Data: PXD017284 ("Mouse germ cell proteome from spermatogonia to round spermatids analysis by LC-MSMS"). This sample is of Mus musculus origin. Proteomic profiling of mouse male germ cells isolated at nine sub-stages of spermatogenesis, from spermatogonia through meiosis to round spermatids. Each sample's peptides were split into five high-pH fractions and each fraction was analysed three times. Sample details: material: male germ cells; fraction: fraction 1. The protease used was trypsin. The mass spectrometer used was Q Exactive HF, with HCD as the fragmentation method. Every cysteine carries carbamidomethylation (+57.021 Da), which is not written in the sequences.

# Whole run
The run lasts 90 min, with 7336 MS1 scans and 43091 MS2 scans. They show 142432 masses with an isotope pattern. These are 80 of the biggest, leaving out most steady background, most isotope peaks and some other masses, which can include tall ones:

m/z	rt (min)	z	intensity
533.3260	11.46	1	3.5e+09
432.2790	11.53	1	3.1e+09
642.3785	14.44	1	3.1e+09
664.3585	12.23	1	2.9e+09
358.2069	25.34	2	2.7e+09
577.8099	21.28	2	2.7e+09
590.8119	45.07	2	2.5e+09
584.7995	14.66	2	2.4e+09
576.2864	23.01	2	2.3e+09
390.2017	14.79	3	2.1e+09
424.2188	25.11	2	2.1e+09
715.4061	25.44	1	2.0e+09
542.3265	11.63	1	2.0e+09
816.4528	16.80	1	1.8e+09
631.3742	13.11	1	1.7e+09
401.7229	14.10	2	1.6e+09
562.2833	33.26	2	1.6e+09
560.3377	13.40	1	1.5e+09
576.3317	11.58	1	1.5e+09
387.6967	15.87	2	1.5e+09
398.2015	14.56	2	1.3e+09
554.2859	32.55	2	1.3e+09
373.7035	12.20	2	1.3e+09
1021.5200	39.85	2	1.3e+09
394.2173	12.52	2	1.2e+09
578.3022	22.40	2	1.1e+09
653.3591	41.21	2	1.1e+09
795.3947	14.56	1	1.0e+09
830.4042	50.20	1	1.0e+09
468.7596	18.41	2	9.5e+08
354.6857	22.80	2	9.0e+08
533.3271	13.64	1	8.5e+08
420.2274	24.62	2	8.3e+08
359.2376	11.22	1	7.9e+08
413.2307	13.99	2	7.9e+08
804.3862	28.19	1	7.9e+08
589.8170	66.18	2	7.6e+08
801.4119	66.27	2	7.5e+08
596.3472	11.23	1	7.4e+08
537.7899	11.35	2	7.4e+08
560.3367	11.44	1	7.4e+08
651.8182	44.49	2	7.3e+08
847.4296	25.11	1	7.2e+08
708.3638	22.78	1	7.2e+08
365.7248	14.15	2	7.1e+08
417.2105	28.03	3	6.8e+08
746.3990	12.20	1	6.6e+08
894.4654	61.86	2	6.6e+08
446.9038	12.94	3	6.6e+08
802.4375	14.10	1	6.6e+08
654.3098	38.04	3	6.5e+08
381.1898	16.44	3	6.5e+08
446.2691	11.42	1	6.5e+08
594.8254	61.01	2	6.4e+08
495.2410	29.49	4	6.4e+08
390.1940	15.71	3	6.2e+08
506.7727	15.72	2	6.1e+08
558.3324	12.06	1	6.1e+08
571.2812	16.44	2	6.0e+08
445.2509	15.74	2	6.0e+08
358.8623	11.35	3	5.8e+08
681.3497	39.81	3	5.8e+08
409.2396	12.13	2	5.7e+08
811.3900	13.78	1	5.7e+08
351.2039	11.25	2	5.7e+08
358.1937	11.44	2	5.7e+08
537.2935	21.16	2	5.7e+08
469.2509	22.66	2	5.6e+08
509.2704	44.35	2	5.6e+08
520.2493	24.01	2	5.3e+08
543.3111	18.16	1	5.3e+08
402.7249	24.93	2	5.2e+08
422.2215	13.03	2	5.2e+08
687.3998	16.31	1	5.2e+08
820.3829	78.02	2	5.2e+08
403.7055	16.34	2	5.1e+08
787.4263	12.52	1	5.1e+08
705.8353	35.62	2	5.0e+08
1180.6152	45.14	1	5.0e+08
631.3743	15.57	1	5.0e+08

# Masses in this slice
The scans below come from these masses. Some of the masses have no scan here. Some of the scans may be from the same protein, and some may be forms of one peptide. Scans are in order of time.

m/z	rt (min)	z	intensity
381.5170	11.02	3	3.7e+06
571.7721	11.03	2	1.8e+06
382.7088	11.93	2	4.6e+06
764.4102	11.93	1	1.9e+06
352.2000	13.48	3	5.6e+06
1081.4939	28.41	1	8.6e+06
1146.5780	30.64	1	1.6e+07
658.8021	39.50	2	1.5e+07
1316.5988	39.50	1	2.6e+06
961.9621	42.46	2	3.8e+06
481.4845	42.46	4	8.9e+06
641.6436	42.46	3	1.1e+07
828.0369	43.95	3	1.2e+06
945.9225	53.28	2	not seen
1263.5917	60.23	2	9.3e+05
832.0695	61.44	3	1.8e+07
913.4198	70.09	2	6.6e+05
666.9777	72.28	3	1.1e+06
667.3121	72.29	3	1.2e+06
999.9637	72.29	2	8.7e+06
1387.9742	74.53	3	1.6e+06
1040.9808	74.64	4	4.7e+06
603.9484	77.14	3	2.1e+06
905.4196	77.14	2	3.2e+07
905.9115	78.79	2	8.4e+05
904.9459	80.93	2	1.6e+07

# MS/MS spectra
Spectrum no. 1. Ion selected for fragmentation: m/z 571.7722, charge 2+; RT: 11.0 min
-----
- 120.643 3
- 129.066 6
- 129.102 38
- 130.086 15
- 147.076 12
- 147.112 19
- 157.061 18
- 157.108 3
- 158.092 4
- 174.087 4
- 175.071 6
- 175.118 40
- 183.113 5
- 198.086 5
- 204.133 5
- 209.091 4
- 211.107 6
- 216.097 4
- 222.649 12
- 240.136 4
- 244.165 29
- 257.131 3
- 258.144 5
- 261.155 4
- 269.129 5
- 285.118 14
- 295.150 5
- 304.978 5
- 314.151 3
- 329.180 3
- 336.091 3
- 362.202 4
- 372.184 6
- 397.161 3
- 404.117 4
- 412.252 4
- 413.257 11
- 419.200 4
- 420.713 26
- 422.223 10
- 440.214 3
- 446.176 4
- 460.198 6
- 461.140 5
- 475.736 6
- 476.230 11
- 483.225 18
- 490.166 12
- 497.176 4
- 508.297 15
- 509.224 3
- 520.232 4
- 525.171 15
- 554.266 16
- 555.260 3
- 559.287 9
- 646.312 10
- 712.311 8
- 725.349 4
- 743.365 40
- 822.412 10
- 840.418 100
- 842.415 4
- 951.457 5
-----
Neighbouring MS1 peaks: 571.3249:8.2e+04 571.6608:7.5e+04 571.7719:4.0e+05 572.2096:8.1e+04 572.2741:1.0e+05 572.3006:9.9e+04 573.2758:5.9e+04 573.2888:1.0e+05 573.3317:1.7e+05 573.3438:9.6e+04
Peak identities: 147.112 (y1 +K), 422.223 (y4 +SST), 559.287 (y5 +H), 646.312 (y6 +S), 743.365 (y7 +P), 372.184 (y7^2), 840.418 (y8 +P), 420.713 (y8^2), 175.071 (b2 +SS), 129.102 (y1-H2O), 130.086 (y1-NH3), 725.349 (y7-H2O), 822.412 (y8-H2O), 951.457 (y9-NH3), 475.736 (y9-H2O^2), 476.230 (y9-NH3^2), 157.061 (b2-H2O), 285.118 (b3-H2O), 147.076 (a2), 198.086 (internal SQ-H2O), 216.097 (internal SQ), 419.200 (internal PPSH)
Putative peptide: SSQPPSHSSTK
Confidence: near certain
From: Arf-GAP domain and FG repeat-containing protein 2 (Agfg2, Q80WC7)

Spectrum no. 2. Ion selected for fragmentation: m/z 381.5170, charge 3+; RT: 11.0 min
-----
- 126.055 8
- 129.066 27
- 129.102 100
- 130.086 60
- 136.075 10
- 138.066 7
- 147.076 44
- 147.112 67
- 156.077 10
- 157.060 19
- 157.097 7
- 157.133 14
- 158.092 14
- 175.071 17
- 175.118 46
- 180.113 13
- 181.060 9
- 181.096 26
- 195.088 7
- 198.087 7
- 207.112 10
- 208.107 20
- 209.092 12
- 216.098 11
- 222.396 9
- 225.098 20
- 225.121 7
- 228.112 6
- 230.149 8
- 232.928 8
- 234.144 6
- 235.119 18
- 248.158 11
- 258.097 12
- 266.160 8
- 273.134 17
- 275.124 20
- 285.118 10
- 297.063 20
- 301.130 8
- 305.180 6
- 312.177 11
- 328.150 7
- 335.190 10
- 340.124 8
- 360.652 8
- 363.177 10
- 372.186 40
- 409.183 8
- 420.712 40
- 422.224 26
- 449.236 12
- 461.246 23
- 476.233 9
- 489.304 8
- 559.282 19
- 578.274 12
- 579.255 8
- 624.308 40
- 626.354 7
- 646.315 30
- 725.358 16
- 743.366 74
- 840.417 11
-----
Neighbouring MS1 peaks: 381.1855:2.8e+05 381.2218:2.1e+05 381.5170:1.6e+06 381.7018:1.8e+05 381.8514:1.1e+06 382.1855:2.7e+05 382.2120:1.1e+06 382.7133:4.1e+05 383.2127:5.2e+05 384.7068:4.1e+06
The same neutral mass as scan 1, at another charge and at about the same time. The peaks in common include that scan's y1, y4, y5, y6, y7, y7^2, y8 and y8^2.
Peak identities: 147.112 (y1 +K), 248.158 (y2 +T), 335.190 (y3 +S), 422.224 (y4 +S), 559.282 (y5 +H), 646.315 (y6 +S), 743.366 (y7 +P), 372.186 (y7^2), 840.417 (y8 +P), 420.712 (y8^2), 175.071 (b2 +SS), 129.102 (y1-H2O), 130.086 (y1-NH3), 230.149 (y2-H2O), 725.358 (y7-H2O), 363.177 (y7-H2O^2), 476.233 (y9-NH3^2), 157.060 (b2-H2O), 285.118 (b3-H2O), 147.076 (a2), 198.087 (internal SQ-H2O), 216.098 (internal SQ), 225.098 (internal SH), 409.183 (internal PSHS)
Putative peptide: SSQPPSHSSTK
Confidence: near certain
From: Arf-GAP domain and FG repeat-containing protein 2 (Agfg2, Q80WC7)

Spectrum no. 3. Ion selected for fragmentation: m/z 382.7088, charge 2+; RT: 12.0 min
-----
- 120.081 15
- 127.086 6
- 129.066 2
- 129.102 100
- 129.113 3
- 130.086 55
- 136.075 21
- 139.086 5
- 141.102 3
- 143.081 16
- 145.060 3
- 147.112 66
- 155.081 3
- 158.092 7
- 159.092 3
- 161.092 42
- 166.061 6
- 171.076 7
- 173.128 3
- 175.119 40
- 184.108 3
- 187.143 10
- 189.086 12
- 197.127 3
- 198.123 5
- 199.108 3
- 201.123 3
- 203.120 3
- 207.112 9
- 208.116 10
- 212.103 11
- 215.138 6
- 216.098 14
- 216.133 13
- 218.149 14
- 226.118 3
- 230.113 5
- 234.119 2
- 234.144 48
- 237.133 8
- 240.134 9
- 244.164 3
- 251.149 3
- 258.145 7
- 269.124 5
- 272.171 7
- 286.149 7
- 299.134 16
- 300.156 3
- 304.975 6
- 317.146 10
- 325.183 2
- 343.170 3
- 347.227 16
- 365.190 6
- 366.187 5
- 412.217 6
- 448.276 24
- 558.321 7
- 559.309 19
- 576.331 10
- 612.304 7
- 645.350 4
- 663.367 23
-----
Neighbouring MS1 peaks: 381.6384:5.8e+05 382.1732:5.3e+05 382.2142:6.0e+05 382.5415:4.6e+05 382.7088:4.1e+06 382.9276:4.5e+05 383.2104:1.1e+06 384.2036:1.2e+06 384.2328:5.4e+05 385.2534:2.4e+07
Peak identities: 147.112 (y1 +K), 234.144 (y2 +S), 347.227 (y3 +L), 448.276 (y4 +T), 576.331 (y5 +Q), 663.367 (y6 +S), 189.086 (b2 +TS), 317.146 (b3 +Q), 129.102 (y1-H2O), 130.086 (y1-NH3), 216.133 (y2-H2O), 558.321 (y5-H2O), 559.309 (y5-NH3), 645.350 (y6-H2O), 171.076 (b2-H2O), 299.134 (b3-H2O), 161.092 (a2), 173.128 (internal LS-CO), 187.143 (internal TL-CO), 197.127 (internal TL-H2O), 201.123 (internal LS), 212.103 (internal QT-H2O), 215.138 (internal TL), 216.098 (internal SQ), 230.113 (internal QT)
Putative peptide: TSQTLSK
Confidence: near certain
From: U3 small nucleolar RNA-associated protein 14 homolog A (Utp14a, Q640M1)

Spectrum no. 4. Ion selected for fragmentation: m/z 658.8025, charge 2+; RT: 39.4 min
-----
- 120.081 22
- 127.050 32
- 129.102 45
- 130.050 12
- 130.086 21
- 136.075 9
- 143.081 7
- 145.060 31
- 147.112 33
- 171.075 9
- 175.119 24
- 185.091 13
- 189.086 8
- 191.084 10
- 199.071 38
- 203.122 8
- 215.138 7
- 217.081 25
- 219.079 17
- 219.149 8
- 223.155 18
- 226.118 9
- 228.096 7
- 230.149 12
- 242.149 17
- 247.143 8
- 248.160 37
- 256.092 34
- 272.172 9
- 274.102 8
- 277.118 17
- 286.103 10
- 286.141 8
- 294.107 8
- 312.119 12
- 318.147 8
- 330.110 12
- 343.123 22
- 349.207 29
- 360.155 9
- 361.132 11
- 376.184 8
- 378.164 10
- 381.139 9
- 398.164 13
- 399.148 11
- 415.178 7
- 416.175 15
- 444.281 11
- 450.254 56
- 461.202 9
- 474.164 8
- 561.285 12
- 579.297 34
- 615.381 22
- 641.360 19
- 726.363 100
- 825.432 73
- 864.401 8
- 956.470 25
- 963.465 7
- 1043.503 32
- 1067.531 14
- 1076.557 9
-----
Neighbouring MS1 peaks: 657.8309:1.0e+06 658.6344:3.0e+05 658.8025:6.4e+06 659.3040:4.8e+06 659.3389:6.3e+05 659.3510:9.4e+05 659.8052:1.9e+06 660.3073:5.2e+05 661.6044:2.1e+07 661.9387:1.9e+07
Peak identities: 147.112 (y1 +K), 248.160 (y2 +T), 349.207 (y3 +T), 450.254 (y4 +T), 579.297 (y5 +E), 726.363 (y6 +F), 825.432 (y7 +V), 956.470 (y8 +M), 1043.503 (y9 +S), 145.060 (b2 +GS), 274.102 (b3 +E), 361.132 (b4 +S), 129.102 (y1-H2O), 130.086 (y1-NH3), 230.149 (y2-H2O), 561.285 (y5-H2O), 127.050 (b2-H2O), 256.092 (b3-H2O), 343.123 (b4-H2O), 474.164 (b5-H2O), 189.086 (internal SE-CO), 191.084 (internal SM-CO), 199.071 (internal SE-H2O), 217.081 (internal SE), 219.079 (internal SM), 219.149 (internal VF-CO), 247.143 (internal VF), 277.118 (internal FE), 318.147 (internal SMV), 360.155 (internal FET-H2O), 376.184 (internal VFE), 378.164 (internal FET), 120.081 (imm(F))
Putative peptide: GSESMVFETTTK
Confidence: near certain
From: Nuclear pore complex protein Nup133 (Nup133, Q8R0G9)

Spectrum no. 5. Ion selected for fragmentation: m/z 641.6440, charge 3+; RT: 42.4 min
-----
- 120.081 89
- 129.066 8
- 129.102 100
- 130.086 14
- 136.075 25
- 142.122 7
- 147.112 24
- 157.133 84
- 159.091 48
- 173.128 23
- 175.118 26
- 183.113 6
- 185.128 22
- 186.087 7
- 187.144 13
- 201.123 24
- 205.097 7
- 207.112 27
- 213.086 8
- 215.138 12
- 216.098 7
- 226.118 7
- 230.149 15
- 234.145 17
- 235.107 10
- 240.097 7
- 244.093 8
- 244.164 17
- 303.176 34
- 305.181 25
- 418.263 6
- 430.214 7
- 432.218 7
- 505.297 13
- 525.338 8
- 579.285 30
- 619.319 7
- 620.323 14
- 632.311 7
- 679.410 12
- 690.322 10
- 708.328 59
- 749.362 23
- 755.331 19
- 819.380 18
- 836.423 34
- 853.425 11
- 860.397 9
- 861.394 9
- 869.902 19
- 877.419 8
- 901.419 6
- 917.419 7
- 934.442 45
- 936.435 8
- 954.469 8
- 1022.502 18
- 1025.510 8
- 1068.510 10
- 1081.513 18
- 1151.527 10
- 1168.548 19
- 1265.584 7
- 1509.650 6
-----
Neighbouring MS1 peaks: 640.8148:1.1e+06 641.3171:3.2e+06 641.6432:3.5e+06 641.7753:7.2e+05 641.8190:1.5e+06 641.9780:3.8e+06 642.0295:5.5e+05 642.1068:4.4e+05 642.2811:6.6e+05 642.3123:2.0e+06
Peak identities: 175.118 (y1 +R), 303.176 (y2 +Q), 432.218 (y3 +E), 579.285 (y4 +F), 708.328 (y5 +E), 836.423 (y6 +K), 1022.502 (y7 +W), 1265.584 (y9 +NE), 1509.650 (y11 +DE), 755.331 (y11^2), 819.380 (y12^2 +K), 869.902 (y13^2 +T), 185.128 (b2 +AI), 901.419 (b8), 690.322 (y5-H2O), 861.394 (y13-NH3^2), 157.133 (a2), 187.144 (internal IT-CO), 215.138 (internal IT), 216.098 (internal EN-CO), 230.149 (internal TK), 244.093 (internal EN), 120.081 (imm(F)), 159.091 (imm(W))
Putative peptide: AITKDENEWKEFEQR
Confidence: near certain
From: Protein CDV3 (Cdv3, Q4VAA2)

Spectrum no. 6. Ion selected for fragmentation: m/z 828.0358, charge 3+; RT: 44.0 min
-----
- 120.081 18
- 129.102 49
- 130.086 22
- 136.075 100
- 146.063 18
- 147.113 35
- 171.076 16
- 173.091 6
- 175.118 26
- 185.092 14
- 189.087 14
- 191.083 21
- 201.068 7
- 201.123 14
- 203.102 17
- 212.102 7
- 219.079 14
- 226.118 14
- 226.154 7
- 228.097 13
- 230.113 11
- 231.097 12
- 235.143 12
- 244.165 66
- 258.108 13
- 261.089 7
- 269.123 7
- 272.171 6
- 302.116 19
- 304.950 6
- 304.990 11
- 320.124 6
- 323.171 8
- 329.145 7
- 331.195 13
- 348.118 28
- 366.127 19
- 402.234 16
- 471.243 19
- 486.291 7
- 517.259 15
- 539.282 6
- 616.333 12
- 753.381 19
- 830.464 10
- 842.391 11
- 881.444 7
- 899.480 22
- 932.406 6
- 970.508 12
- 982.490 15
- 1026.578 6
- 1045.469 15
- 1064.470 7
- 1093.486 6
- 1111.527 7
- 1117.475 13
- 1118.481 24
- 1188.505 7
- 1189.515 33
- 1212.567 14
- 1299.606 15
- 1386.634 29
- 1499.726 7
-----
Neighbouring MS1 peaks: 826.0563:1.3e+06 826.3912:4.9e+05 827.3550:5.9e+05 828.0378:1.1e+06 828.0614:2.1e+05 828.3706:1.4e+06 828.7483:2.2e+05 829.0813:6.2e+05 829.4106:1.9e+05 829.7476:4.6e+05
Peak identities: 147.113 (y1 +K), 244.165 (y2 +P), 331.195 (y3 +S), 402.234 (y4 +A), 517.259 (y5 +D), 616.333 (y6 +V), 753.381 (y7 +H), 881.444 (y8 +Q), 982.490 (y9 +T), 1111.527 (y10 +E), 1212.567 (y11 +T), 1299.606 (y12 +S), 1386.634 (y13 +S), 1499.726 (y14 +L), 219.079 (b2 +MS), 320.124 (b3 +T), 129.102 (y1-H2O), 130.086 (y1-NH3), 226.154 (y2-H2O), 201.068 (b2-H2O), 302.116 (b3-H2O), 191.083 (a2), 212.102 (internal GTA-H2O), 230.113 (internal GTA), 348.118 (internal MES)
Putative peptide: MSTSGTAMESLSSTETQHVDASPK
Confidence: near certain
From: Zinc finger and SCAN domain-containing protein 21 (Zscan21, Q07231)

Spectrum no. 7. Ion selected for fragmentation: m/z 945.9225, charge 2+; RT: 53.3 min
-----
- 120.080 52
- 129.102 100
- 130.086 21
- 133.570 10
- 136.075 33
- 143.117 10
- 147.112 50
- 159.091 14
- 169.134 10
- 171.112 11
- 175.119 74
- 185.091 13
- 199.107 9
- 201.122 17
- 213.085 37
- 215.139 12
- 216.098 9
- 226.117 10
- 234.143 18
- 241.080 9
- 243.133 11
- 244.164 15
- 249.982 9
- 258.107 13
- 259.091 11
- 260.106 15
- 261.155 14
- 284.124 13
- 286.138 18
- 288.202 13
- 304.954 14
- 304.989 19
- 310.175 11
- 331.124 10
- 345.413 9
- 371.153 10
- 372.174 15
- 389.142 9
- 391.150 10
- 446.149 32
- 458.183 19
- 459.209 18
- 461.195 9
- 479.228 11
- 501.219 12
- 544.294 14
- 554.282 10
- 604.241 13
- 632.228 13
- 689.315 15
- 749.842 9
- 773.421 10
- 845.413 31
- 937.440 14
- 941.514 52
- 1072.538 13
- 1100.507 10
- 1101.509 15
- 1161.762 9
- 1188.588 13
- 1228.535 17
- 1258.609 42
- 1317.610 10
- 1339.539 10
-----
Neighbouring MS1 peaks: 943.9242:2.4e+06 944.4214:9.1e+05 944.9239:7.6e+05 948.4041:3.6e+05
Peak identities: 147.112 (y1 +K), 234.143 (y2 +S), 689.315 (y6), 845.413 (y7 +R), 1072.538 (y9 +QV), 1258.609 (y10 +W), 216.098 (b2 +TN), 331.124 (b3 +D), 446.149 (b4 +D), 632.228 (b5 +W), 129.102 (y1-H2O), 130.086 (y1-NH3), 159.091 (imm(W))
Putative peptide: TNDDWWQVRPDENSK at M+1
Confidence: near certain
From: Rho GTPase-activating protein 12 (Arhgap12, Q8C0D4)

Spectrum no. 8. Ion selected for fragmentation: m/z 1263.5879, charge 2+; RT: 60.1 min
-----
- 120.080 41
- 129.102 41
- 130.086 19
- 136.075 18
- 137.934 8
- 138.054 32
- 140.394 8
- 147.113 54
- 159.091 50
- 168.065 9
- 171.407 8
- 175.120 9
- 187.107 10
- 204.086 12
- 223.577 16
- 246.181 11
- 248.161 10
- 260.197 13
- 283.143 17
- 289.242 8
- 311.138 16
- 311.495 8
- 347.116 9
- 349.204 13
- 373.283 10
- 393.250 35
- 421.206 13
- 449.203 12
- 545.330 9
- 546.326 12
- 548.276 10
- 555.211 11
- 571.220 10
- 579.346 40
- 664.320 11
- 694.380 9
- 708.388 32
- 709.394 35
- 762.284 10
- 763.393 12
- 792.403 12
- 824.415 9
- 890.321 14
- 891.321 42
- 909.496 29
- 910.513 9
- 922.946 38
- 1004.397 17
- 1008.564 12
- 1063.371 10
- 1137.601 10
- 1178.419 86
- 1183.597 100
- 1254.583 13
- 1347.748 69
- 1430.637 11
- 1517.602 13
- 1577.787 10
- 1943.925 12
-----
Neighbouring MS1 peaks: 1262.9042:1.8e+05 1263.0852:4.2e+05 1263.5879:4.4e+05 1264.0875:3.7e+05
Peak identities: 147.113 (y1 +K), 246.181 (y2 +V), 393.250 (y3 +F), 579.346 (y5 +SV), 694.380 (y6 +D), 909.496 (y8 +SK), 1008.564 (y9 +V), 1137.601 (y10 +E), 1347.748 (y12 +PI), 1577.787 (y14 +DD), 1178.419 (b11), 1517.602 (b14 +PIE), 129.102 (y1-H2O), 130.086 (y1-NH3), 1254.583 (parent-NH3^2), 187.107 (internal VS), 347.116 (internal SGSD), 449.203 (internal DSVF), 120.080 (imm(F)), 159.091 (imm(W))
Putative peptide: DDWSGSDGKDDPIEVSKDSVFVK at M+1
Confidence: very likely
From: Nuclear pore complex protein Nup133 (Nup133, Q8R0G9)

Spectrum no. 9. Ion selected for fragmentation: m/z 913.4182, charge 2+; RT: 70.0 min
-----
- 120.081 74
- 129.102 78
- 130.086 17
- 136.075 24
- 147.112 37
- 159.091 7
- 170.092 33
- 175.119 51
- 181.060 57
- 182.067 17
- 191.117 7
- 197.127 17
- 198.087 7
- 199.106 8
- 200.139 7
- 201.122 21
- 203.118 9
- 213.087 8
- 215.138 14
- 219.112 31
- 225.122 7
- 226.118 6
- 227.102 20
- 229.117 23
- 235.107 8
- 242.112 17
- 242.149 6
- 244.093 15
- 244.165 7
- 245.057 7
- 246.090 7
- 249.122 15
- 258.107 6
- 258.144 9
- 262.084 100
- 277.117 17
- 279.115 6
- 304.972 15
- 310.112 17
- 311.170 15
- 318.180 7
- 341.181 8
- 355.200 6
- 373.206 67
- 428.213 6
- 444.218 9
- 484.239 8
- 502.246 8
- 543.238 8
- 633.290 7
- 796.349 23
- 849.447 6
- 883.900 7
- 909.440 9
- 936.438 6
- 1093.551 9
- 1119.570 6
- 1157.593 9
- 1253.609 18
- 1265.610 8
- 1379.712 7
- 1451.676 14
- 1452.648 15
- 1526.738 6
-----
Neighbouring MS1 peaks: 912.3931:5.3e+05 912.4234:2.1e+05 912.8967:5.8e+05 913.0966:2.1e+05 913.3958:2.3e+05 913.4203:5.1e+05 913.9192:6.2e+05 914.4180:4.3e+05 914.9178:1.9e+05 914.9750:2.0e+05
Peak identities: 147.112 (y1 +K), 373.206 (y3 +PE), 502.246 (y4 +E), 633.290 (y5 +M), 796.349 (y6 +Y), 909.440 (y7 +I), 1093.551 (y9 +AL), 1265.610 (y11 +GD), 1451.676 (y13 +DA), 262.084 (b2 +NM[Oxidation]), 129.102 (y1-H2O), 130.086 (y1-NH3), 258.144 (y2-H2O), 355.200 (y3-H2O), 484.239 (y4-H2O), 198.087 (b2-CH4SO), 245.057 (b2-NH3), 311.170 (b3-CH4SO), 244.093 (internal DAG), 136.075 (imm(Y))
Putative peptide: NM[Oxidation]IDAGDALIYMEPEK
Confidence: near certain
From: Leucine--tRNA ligase, cytoplasmic (Lars1, Q8BMJ2)

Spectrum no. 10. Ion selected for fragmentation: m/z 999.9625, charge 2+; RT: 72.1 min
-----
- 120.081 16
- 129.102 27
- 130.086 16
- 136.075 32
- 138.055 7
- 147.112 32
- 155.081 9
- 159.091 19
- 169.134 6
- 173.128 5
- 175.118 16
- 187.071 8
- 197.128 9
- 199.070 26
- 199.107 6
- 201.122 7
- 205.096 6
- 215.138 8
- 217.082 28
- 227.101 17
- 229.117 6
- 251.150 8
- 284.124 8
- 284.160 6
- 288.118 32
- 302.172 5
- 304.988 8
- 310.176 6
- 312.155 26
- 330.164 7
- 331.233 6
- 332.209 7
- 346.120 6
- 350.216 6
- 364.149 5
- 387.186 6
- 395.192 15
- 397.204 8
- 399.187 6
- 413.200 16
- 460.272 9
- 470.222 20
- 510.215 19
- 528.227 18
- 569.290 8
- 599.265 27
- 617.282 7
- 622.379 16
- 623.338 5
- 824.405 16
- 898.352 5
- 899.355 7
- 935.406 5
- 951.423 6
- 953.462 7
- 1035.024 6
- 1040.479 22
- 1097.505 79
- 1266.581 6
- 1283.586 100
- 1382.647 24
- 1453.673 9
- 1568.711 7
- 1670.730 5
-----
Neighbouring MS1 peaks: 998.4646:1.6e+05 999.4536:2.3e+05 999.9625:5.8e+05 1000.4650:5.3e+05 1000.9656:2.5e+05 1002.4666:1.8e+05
Peak identities: 147.112 (y1 +K), 331.233 (y3 +AI), 460.272 (y4 +E), 623.338 (y5 +Y), 824.405 (y7 +SN), 953.462 (y8 +E), 1040.479 (y9 +S), 1097.505 (y10 +G), 1283.586 (y11 +W), 1382.647 (y12 +V), 1453.673 (y13 +A), 1568.711 (y14 +D), 217.082 (b2 +ES), 330.164 (b3 +I), 617.282 (b6 +TDA), 129.102 (y1-H2O), 130.086 (y1-NH3), 1266.581 (y11-NH3), 199.070 (b2-H2O), 312.155 (b3-H2O), 413.200 (b4-H2O), 528.227 (b5-H2O), 599.265 (b6-H2O), 302.172 (a3), 173.128 (internal SI-CO), 187.071 (internal DA), 197.128 (internal IT-H2O), 201.122 (internal SI), 215.138 (internal IT), 288.118 (internal TDA), 364.149 (internal YEA), 387.186 (internal TDAV), 136.075 (imm(Y)), 159.091 (imm(W))
Putative peptide: ESITDAVWGSESNYEAIK
Confidence: near certain
From: Nuclear pore complex protein Nup133 (Nup133, Q8R0G9)

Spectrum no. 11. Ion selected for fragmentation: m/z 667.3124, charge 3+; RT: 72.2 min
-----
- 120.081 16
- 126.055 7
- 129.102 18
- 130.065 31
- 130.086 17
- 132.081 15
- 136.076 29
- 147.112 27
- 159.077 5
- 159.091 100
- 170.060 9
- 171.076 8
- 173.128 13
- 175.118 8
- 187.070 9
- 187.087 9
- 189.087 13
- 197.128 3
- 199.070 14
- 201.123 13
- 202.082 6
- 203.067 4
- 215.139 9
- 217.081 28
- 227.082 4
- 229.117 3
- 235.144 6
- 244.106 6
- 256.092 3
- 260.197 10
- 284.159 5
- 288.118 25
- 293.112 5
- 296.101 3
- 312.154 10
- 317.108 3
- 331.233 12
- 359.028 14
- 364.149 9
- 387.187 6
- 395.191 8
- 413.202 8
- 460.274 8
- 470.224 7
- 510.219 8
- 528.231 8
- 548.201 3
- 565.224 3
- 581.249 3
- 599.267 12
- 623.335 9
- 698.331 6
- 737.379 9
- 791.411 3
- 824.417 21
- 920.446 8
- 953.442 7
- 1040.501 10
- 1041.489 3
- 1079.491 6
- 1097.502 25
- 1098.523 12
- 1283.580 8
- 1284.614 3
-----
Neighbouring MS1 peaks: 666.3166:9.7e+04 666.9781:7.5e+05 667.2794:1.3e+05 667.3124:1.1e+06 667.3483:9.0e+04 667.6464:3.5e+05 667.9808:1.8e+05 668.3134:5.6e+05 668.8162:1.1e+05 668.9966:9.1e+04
Peak identities: 147.112 (y1 +K), 260.197 (y2 +I), 331.233 (y3 +A), 460.274 (y4 +E), 623.335 (y5 +Y), 737.379 (y6 +N), 824.417 (y7 +S), 953.442 (y8 +E), 1040.501 (y9 +S), 1097.502 (y10 +G), 1283.580 (y11 +W), 217.081 (b2 +ES), 129.102 (y1-H2O), 130.086 (y1-NH3), 1079.491 (y10-H2O), 199.070 (b2-H2O), 312.154 (b3-H2O), 413.202 (b4-H2O), 528.231 (b5-H2O), 599.267 (b6-H2O), 698.331 (b7-H2O), 189.087 (a2), 159.077 (internal DA-CO), 173.128 (internal SI-CO), 187.070 (internal DA), 197.128 (internal IT-H2O), 201.123 (internal SI), 202.082 (internal SN), 215.139 (internal IT), 244.106 (internal WG), 288.118 (internal TDA), 293.112 (internal YE), 364.149 (internal YEA), 387.187 (internal TDAV), 136.076 (imm(Y)), 159.091 (imm(W))
Putative peptide: ESITDAVWGSESNYEAIK at M+1
Confidence: near certain
From: Nuclear pore complex protein Nup133 (Nup133, Q8R0G9)

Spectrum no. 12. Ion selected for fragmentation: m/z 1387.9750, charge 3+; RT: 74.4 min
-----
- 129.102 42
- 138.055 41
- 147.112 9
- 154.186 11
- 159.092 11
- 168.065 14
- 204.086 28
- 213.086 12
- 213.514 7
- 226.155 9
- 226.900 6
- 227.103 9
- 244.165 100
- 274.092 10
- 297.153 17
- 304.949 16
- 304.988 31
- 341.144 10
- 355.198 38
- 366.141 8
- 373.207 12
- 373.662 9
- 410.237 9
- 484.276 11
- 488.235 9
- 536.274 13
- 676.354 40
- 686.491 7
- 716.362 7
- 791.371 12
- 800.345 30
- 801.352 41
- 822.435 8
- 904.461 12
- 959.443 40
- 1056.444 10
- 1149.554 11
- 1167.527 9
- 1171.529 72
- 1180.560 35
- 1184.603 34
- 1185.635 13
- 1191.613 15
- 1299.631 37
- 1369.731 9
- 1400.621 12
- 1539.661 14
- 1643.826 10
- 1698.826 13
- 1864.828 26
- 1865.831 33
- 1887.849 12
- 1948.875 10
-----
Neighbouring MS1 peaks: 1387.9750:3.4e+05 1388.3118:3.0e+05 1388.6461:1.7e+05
Peak identities: 147.112 (y1 +K), 244.165 (y2 +P), 373.207 (y3 +E), 488.235 (y4 +D), 959.443 (y8), 1171.529 (y10 +PD), 1299.631 (y11 +K), 1887.849 (y17), 1191.613 (b11), 1864.828 (b16), 129.102 (y1-H2O), 226.155 (y2-H2O), 355.198 (y3-H2O), 1056.444 (y9-H2O), 676.354 (b7-H2O), 213.086 (internal PD), 227.103 (internal PE), 297.153 (internal PAQ), 341.144 (internal NEP), 410.237 (internal PAQI), 159.092 (imm(W)), 1865.831 (b16 isotope)
Putative peptide: IPDPTAVRPEDWDENEPAQIEDSSAVKPDGWLDDEPK at M+1
Confidence: very likely
From: Calmegin (Clgn, P52194)

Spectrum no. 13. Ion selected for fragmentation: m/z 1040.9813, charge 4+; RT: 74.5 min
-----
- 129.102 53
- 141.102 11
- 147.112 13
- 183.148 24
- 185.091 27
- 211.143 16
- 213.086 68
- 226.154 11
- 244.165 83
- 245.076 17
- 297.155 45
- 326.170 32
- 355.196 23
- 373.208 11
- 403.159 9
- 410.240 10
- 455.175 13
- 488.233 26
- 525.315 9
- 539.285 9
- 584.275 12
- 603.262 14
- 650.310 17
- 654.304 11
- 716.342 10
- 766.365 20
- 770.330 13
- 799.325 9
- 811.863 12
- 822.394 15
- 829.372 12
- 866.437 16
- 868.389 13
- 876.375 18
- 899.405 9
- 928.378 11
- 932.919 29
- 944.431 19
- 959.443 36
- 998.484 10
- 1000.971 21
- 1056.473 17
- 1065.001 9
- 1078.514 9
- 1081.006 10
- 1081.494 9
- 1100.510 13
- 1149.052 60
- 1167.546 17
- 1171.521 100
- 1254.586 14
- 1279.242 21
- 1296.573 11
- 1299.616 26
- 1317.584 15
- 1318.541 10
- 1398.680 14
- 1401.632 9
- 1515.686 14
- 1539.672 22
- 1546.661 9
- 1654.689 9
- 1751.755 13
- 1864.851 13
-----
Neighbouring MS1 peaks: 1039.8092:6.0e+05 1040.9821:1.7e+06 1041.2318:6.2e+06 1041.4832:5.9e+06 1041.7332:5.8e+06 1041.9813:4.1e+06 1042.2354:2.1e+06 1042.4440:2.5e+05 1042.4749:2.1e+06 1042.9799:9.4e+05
Peak identities: 147.112 (y1 +K), 244.165 (y2 +P), 373.208 (y3 +E), 488.233 (y4 +D), 603.262 (y5 +D), 716.342 (y6 +L), 959.443 (y8 +GW), 1171.521 (y10 +PD), 1299.616 (y11 +K), 650.310 (y11^2), 1398.680 (y12 +V), 822.394 (y15^2 +SSA), 944.431 (y17^2 +ED), 1000.971 (y18^2 +I), 1065.001 (y19^2 +Q), 1100.510 (y20^2 +A), 1149.052 (y21^2 +P), 766.365 (y21^3), 1279.242 (y34^3), 1317.584 (y35^3 +D), 211.143 (b2 +IP), 326.170 (b3 +D), 868.389 (b15^2), 932.919 (b16^2 +E), 129.102 (y1-H2O), 226.154 (y2-H2O), 355.196 (y3-H2O), 183.148 (a2), 185.091 (internal PD-CO), 213.086 (internal PD), 245.076 (internal ED), 297.155 (internal PAQ), 410.240 (internal PAQI), 525.315 (internal PTAVR), 654.304 (internal PAQIED)
Putative peptide: IPDPTAVRPEDWDENEPAQIEDSSAVKPDGWLDDEPK
Confidence: near certain
From: Calmegin (Clgn, P52194)

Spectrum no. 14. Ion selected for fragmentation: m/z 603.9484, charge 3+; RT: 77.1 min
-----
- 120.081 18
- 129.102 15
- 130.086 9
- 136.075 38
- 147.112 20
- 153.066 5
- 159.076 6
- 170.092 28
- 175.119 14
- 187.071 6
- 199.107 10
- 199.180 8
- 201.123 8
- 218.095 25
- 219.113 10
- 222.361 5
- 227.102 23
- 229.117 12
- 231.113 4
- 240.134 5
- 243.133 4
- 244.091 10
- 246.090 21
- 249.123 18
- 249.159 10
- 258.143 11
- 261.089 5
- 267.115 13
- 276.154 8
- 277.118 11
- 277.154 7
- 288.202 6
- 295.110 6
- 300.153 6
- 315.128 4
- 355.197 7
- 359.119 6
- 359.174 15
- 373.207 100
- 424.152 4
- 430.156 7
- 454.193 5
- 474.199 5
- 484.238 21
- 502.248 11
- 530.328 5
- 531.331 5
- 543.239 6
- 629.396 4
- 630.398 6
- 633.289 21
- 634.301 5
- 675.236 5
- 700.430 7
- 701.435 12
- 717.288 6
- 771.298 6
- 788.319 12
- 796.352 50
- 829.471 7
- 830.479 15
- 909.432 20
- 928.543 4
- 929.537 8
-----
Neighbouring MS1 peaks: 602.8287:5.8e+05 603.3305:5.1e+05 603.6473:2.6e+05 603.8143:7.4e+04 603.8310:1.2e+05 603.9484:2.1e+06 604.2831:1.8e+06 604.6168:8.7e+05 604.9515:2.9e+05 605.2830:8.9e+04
Relative to scan 9, this peptide measures about 16.00 Da lighter. The peaks in common include scan 9's y1, y3, y4, y5, y6 and y7. Shifted by that mass: that scan's b2 to 246.090.
Peak identities: 147.112 (y1 +K), 276.154 (y2 +E), 373.207 (y3 +P), 502.248 (y4 +E), 633.289 (y5 +M), 796.352 (y6 +Y), 909.432 (y7 +I), 246.090 (b2 +NM), 359.174 (b3 +I), 474.199 (b4 +D), 717.288 (b7 +AGD), 788.319 (b8 +A), 129.102 (y1-H2O), 130.086 (y1-NH3), 258.143 (y2-H2O), 355.197 (y3-H2O), 484.238 (y4-H2O), 771.298 (b8-NH3), 218.095 (a2), 159.076 (internal DA-CO), 187.071 (internal DA), 199.107 (internal EP-CO), 201.123 (internal ID-CO), 227.102 (internal EP), 229.117 (internal ID), 244.091 (internal DAG), 249.159 (internal IY-CO), 261.089 (internal ME), 267.115 (internal YM-CO), 277.154 (internal IY), 295.110 (internal YM), 300.153 (internal IDA), 315.128 (internal AGDA), 359.119 (internal DAGD), 424.152 (internal YME), 136.075 (imm(Y))
Putative peptide: NMIDAGDALIYMEPEK
Confidence: near certain
From: Leucine--tRNA ligase, cytoplasmic (Lars1, Q8BMJ2)
Probably co-isolated: EFVEAVLELR (2+, m/z 602.83): 175.119 (y1), 277.118 (b2), 288.202 (y2), 530.328 (y4), 629.396 (y5), 700.430 (y6), 829.471 (y7), 928.543 (y8)

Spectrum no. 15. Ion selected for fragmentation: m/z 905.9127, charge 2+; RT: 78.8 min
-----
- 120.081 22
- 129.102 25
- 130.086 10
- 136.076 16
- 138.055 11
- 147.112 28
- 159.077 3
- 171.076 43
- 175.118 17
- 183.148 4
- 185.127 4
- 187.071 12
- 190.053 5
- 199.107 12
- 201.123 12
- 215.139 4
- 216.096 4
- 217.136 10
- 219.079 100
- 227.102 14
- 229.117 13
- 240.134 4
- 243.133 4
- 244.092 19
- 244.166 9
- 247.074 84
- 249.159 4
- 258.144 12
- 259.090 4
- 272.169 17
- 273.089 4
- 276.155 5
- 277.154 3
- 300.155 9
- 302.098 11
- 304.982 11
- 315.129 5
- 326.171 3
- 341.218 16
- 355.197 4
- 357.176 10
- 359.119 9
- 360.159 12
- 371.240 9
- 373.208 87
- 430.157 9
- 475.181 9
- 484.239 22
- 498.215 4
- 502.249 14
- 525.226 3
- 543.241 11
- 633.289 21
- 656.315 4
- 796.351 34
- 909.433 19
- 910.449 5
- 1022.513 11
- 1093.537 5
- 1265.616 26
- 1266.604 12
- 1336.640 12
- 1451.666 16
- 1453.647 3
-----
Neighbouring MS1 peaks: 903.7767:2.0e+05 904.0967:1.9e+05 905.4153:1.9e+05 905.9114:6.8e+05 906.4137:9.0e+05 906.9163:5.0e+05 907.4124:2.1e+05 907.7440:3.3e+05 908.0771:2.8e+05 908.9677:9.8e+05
Relative to scan 14, the neutral mass is about 0.99 Da heavier. The peaks in common include that scan's y1, y2, y3, y4, y5, y6 and y7. Shifted by that mass: that scan's b2 to 247.074, b3 to 360.159, b4 to 475.181.
Peak identities: 147.112 (y1 +K), 276.155 (y2 +E), 373.208 (y3 +P), 502.249 (y4 +E), 633.289 (y5 +M), 796.351 (y6 +Y), 909.433 (y7 +I), 1022.513 (y8 +L), 1336.640 (y12), 1451.666 (y13 +D), 247.074 (b2 +N[Deamidated]M), 360.159 (b3 +I), 475.181 (b4 +D), 129.102 (y1-H2O), 130.086 (y1-NH3), 258.144 (y2-H2O), 355.197 (y3-H2O), 484.239 (y4-H2O), 219.079 (a2), 159.077 (internal DA-CO), 185.127 (internal AL), 187.071 (internal DA), 199.107 (internal EP-CO), 201.123 (internal ID-CO), 227.102 (internal EP), 229.117 (internal ID), 244.092 (internal DAG), 249.159 (internal IY-CO), 277.154 (internal IY), 300.155 (internal IDA), 315.129 (internal AGDA), 357.176 (internal IDAG), 359.119 (internal DAGD), 136.076 (imm(Y))
Putative peptide: N[Deamidated]MIDAGDALIYMEPEK
Confidence: near certain
From: Leucine--tRNA ligase, cytoplasmic (Lars1, Q8BMJ2)

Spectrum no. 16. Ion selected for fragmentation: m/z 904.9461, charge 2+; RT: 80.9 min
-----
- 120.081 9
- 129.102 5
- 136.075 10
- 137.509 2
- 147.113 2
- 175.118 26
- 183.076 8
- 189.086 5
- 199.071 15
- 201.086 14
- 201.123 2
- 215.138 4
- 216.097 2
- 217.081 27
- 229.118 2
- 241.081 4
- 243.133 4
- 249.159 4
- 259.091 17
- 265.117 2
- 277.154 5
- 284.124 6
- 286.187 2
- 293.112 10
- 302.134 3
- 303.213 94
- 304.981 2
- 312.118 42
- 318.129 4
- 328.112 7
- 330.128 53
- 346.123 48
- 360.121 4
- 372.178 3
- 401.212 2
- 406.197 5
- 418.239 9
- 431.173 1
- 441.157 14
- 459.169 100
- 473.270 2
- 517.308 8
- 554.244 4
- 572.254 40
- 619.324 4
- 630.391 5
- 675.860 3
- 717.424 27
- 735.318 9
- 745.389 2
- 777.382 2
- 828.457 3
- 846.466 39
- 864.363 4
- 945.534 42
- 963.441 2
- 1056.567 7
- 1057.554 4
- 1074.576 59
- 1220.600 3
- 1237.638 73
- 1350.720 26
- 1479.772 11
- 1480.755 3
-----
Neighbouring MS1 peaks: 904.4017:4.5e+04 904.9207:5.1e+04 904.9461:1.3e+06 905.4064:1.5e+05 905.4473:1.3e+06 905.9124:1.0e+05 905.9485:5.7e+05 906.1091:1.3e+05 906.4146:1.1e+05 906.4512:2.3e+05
Peak identities: 175.118 (y1 +R), 303.213 (y2 +K), 418.239 (y3 +D), 517.308 (y4 +V), 630.391 (y5 +I), 717.424 (y6 +S), 846.466 (y7 +E), 945.534 (y8 +V), 473.270 (y8^2), 1074.576 (y9 +E), 1237.638 (y10 +Y), 619.324 (y10^2), 1350.720 (y11 +L), 675.860 (y11^2), 1479.772 (y12 +E), 201.086 (b2 +[Acetyl]-AS), 330.128 (b3 +E), 459.169 (b4 +E), 572.254 (b5 +L), 735.318 (b6 +Y), 864.363 (b7 +E), 286.187 (y2-NH3), 401.212 (y3-NH3), 828.457 (y7-H2O), 1056.567 (y9-H2O), 1057.554 (y9-NH3), 183.076 (b2-H2O), 312.118 (b3-H2O), 441.157 (b4-H2O), 554.244 (b5-H2O), 302.134 (a3), 431.173 (a4), 189.086 (internal SE-CO), 199.071 (internal SE-H2O), 201.123 (internal SI), 215.138 (internal EL-CO), 217.081 (internal SE), 229.118 (internal EV), 241.081 (internal EE-H2O), 243.133 (internal EL), 249.159 (internal LY-CO), 259.091 (internal EE), 265.117 (internal YE-CO), 277.154 (internal LY), 293.112 (internal YE), 328.112 (internal SEE-H2O), 346.123 (internal SEE), 372.178 (internal EEL), 406.197 (internal ELY), 136.075 (imm(Y))
Putative peptide: [Acetyl]-ASEELYEVESIVDKR
Confidence: near certain
From: Isoform 2 of Chromodomain Y-like protein (Cdyl, Q9WTK2-2)

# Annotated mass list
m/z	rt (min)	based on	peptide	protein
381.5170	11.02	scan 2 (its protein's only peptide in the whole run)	SSQPPSHSSTK	Agfg2 (rests on one peptide)
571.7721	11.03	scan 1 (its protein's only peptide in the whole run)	SSQPPSHSSTK	Agfg2 (rests on one peptide)
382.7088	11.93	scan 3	TSQTLSK	Utp14a
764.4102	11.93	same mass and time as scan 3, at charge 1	TSQTLSK	Utp14a
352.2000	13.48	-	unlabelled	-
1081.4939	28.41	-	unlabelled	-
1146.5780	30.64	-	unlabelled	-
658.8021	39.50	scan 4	GSESMVFETTTK	Nup133
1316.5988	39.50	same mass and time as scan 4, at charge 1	GSESMVFETTTK	Nup133
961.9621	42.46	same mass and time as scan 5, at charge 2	AITKDENEWKEFEQR	Cdv3
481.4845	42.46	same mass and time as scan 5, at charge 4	AITKDENEWKEFEQR	Cdv3
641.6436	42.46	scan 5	AITKDENEWKEFEQR	Cdv3
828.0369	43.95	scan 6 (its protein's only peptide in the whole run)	MSTSGTAMESLSSTETQHVDASPK	Zscan21 (rests on one peptide)
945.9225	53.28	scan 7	TNDDWWQVRPDENSK at M+1	Arhgap12
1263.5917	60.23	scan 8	DDWSGSDGKDDPIEVSKDSVFVK at M+1	Nup133
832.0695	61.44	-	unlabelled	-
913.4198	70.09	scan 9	NM[Oxidation]IDAGDALIYMEPEK	Lars1
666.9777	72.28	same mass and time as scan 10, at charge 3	ESITDAVWGSESNYEAIK	Nup133
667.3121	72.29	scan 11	ESITDAVWGSESNYEAIK at M+1	Nup133
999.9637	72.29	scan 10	ESITDAVWGSESNYEAIK	Nup133
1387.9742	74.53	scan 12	IPDPTAVRPEDWDENEPAQIEDSSAVKPDGWLDDEPK at M+1	Clgn
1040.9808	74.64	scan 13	IPDPTAVRPEDWDENEPAQIEDSSAVKPDGWLDDEPK	Clgn
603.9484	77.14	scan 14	NMIDAGDALIYMEPEK	Lars1
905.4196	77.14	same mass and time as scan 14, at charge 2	NMIDAGDALIYMEPEK	Lars1
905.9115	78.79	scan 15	N[Deamidated]MIDAGDALIYMEPEK	Lars1
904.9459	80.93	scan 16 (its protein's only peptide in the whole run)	[Acetyl]-ASEELYEVESIVDKR	Cdyl (rests on one peptide)

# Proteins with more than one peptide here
- Scans 4, 8, 10 and 11: 3 peptides of Nuclear pore complex protein Nup133 (Nup133, Q8R0G9). These scans cover residues 317-334, 497-508 and 1080-1102 of its 1155 residues.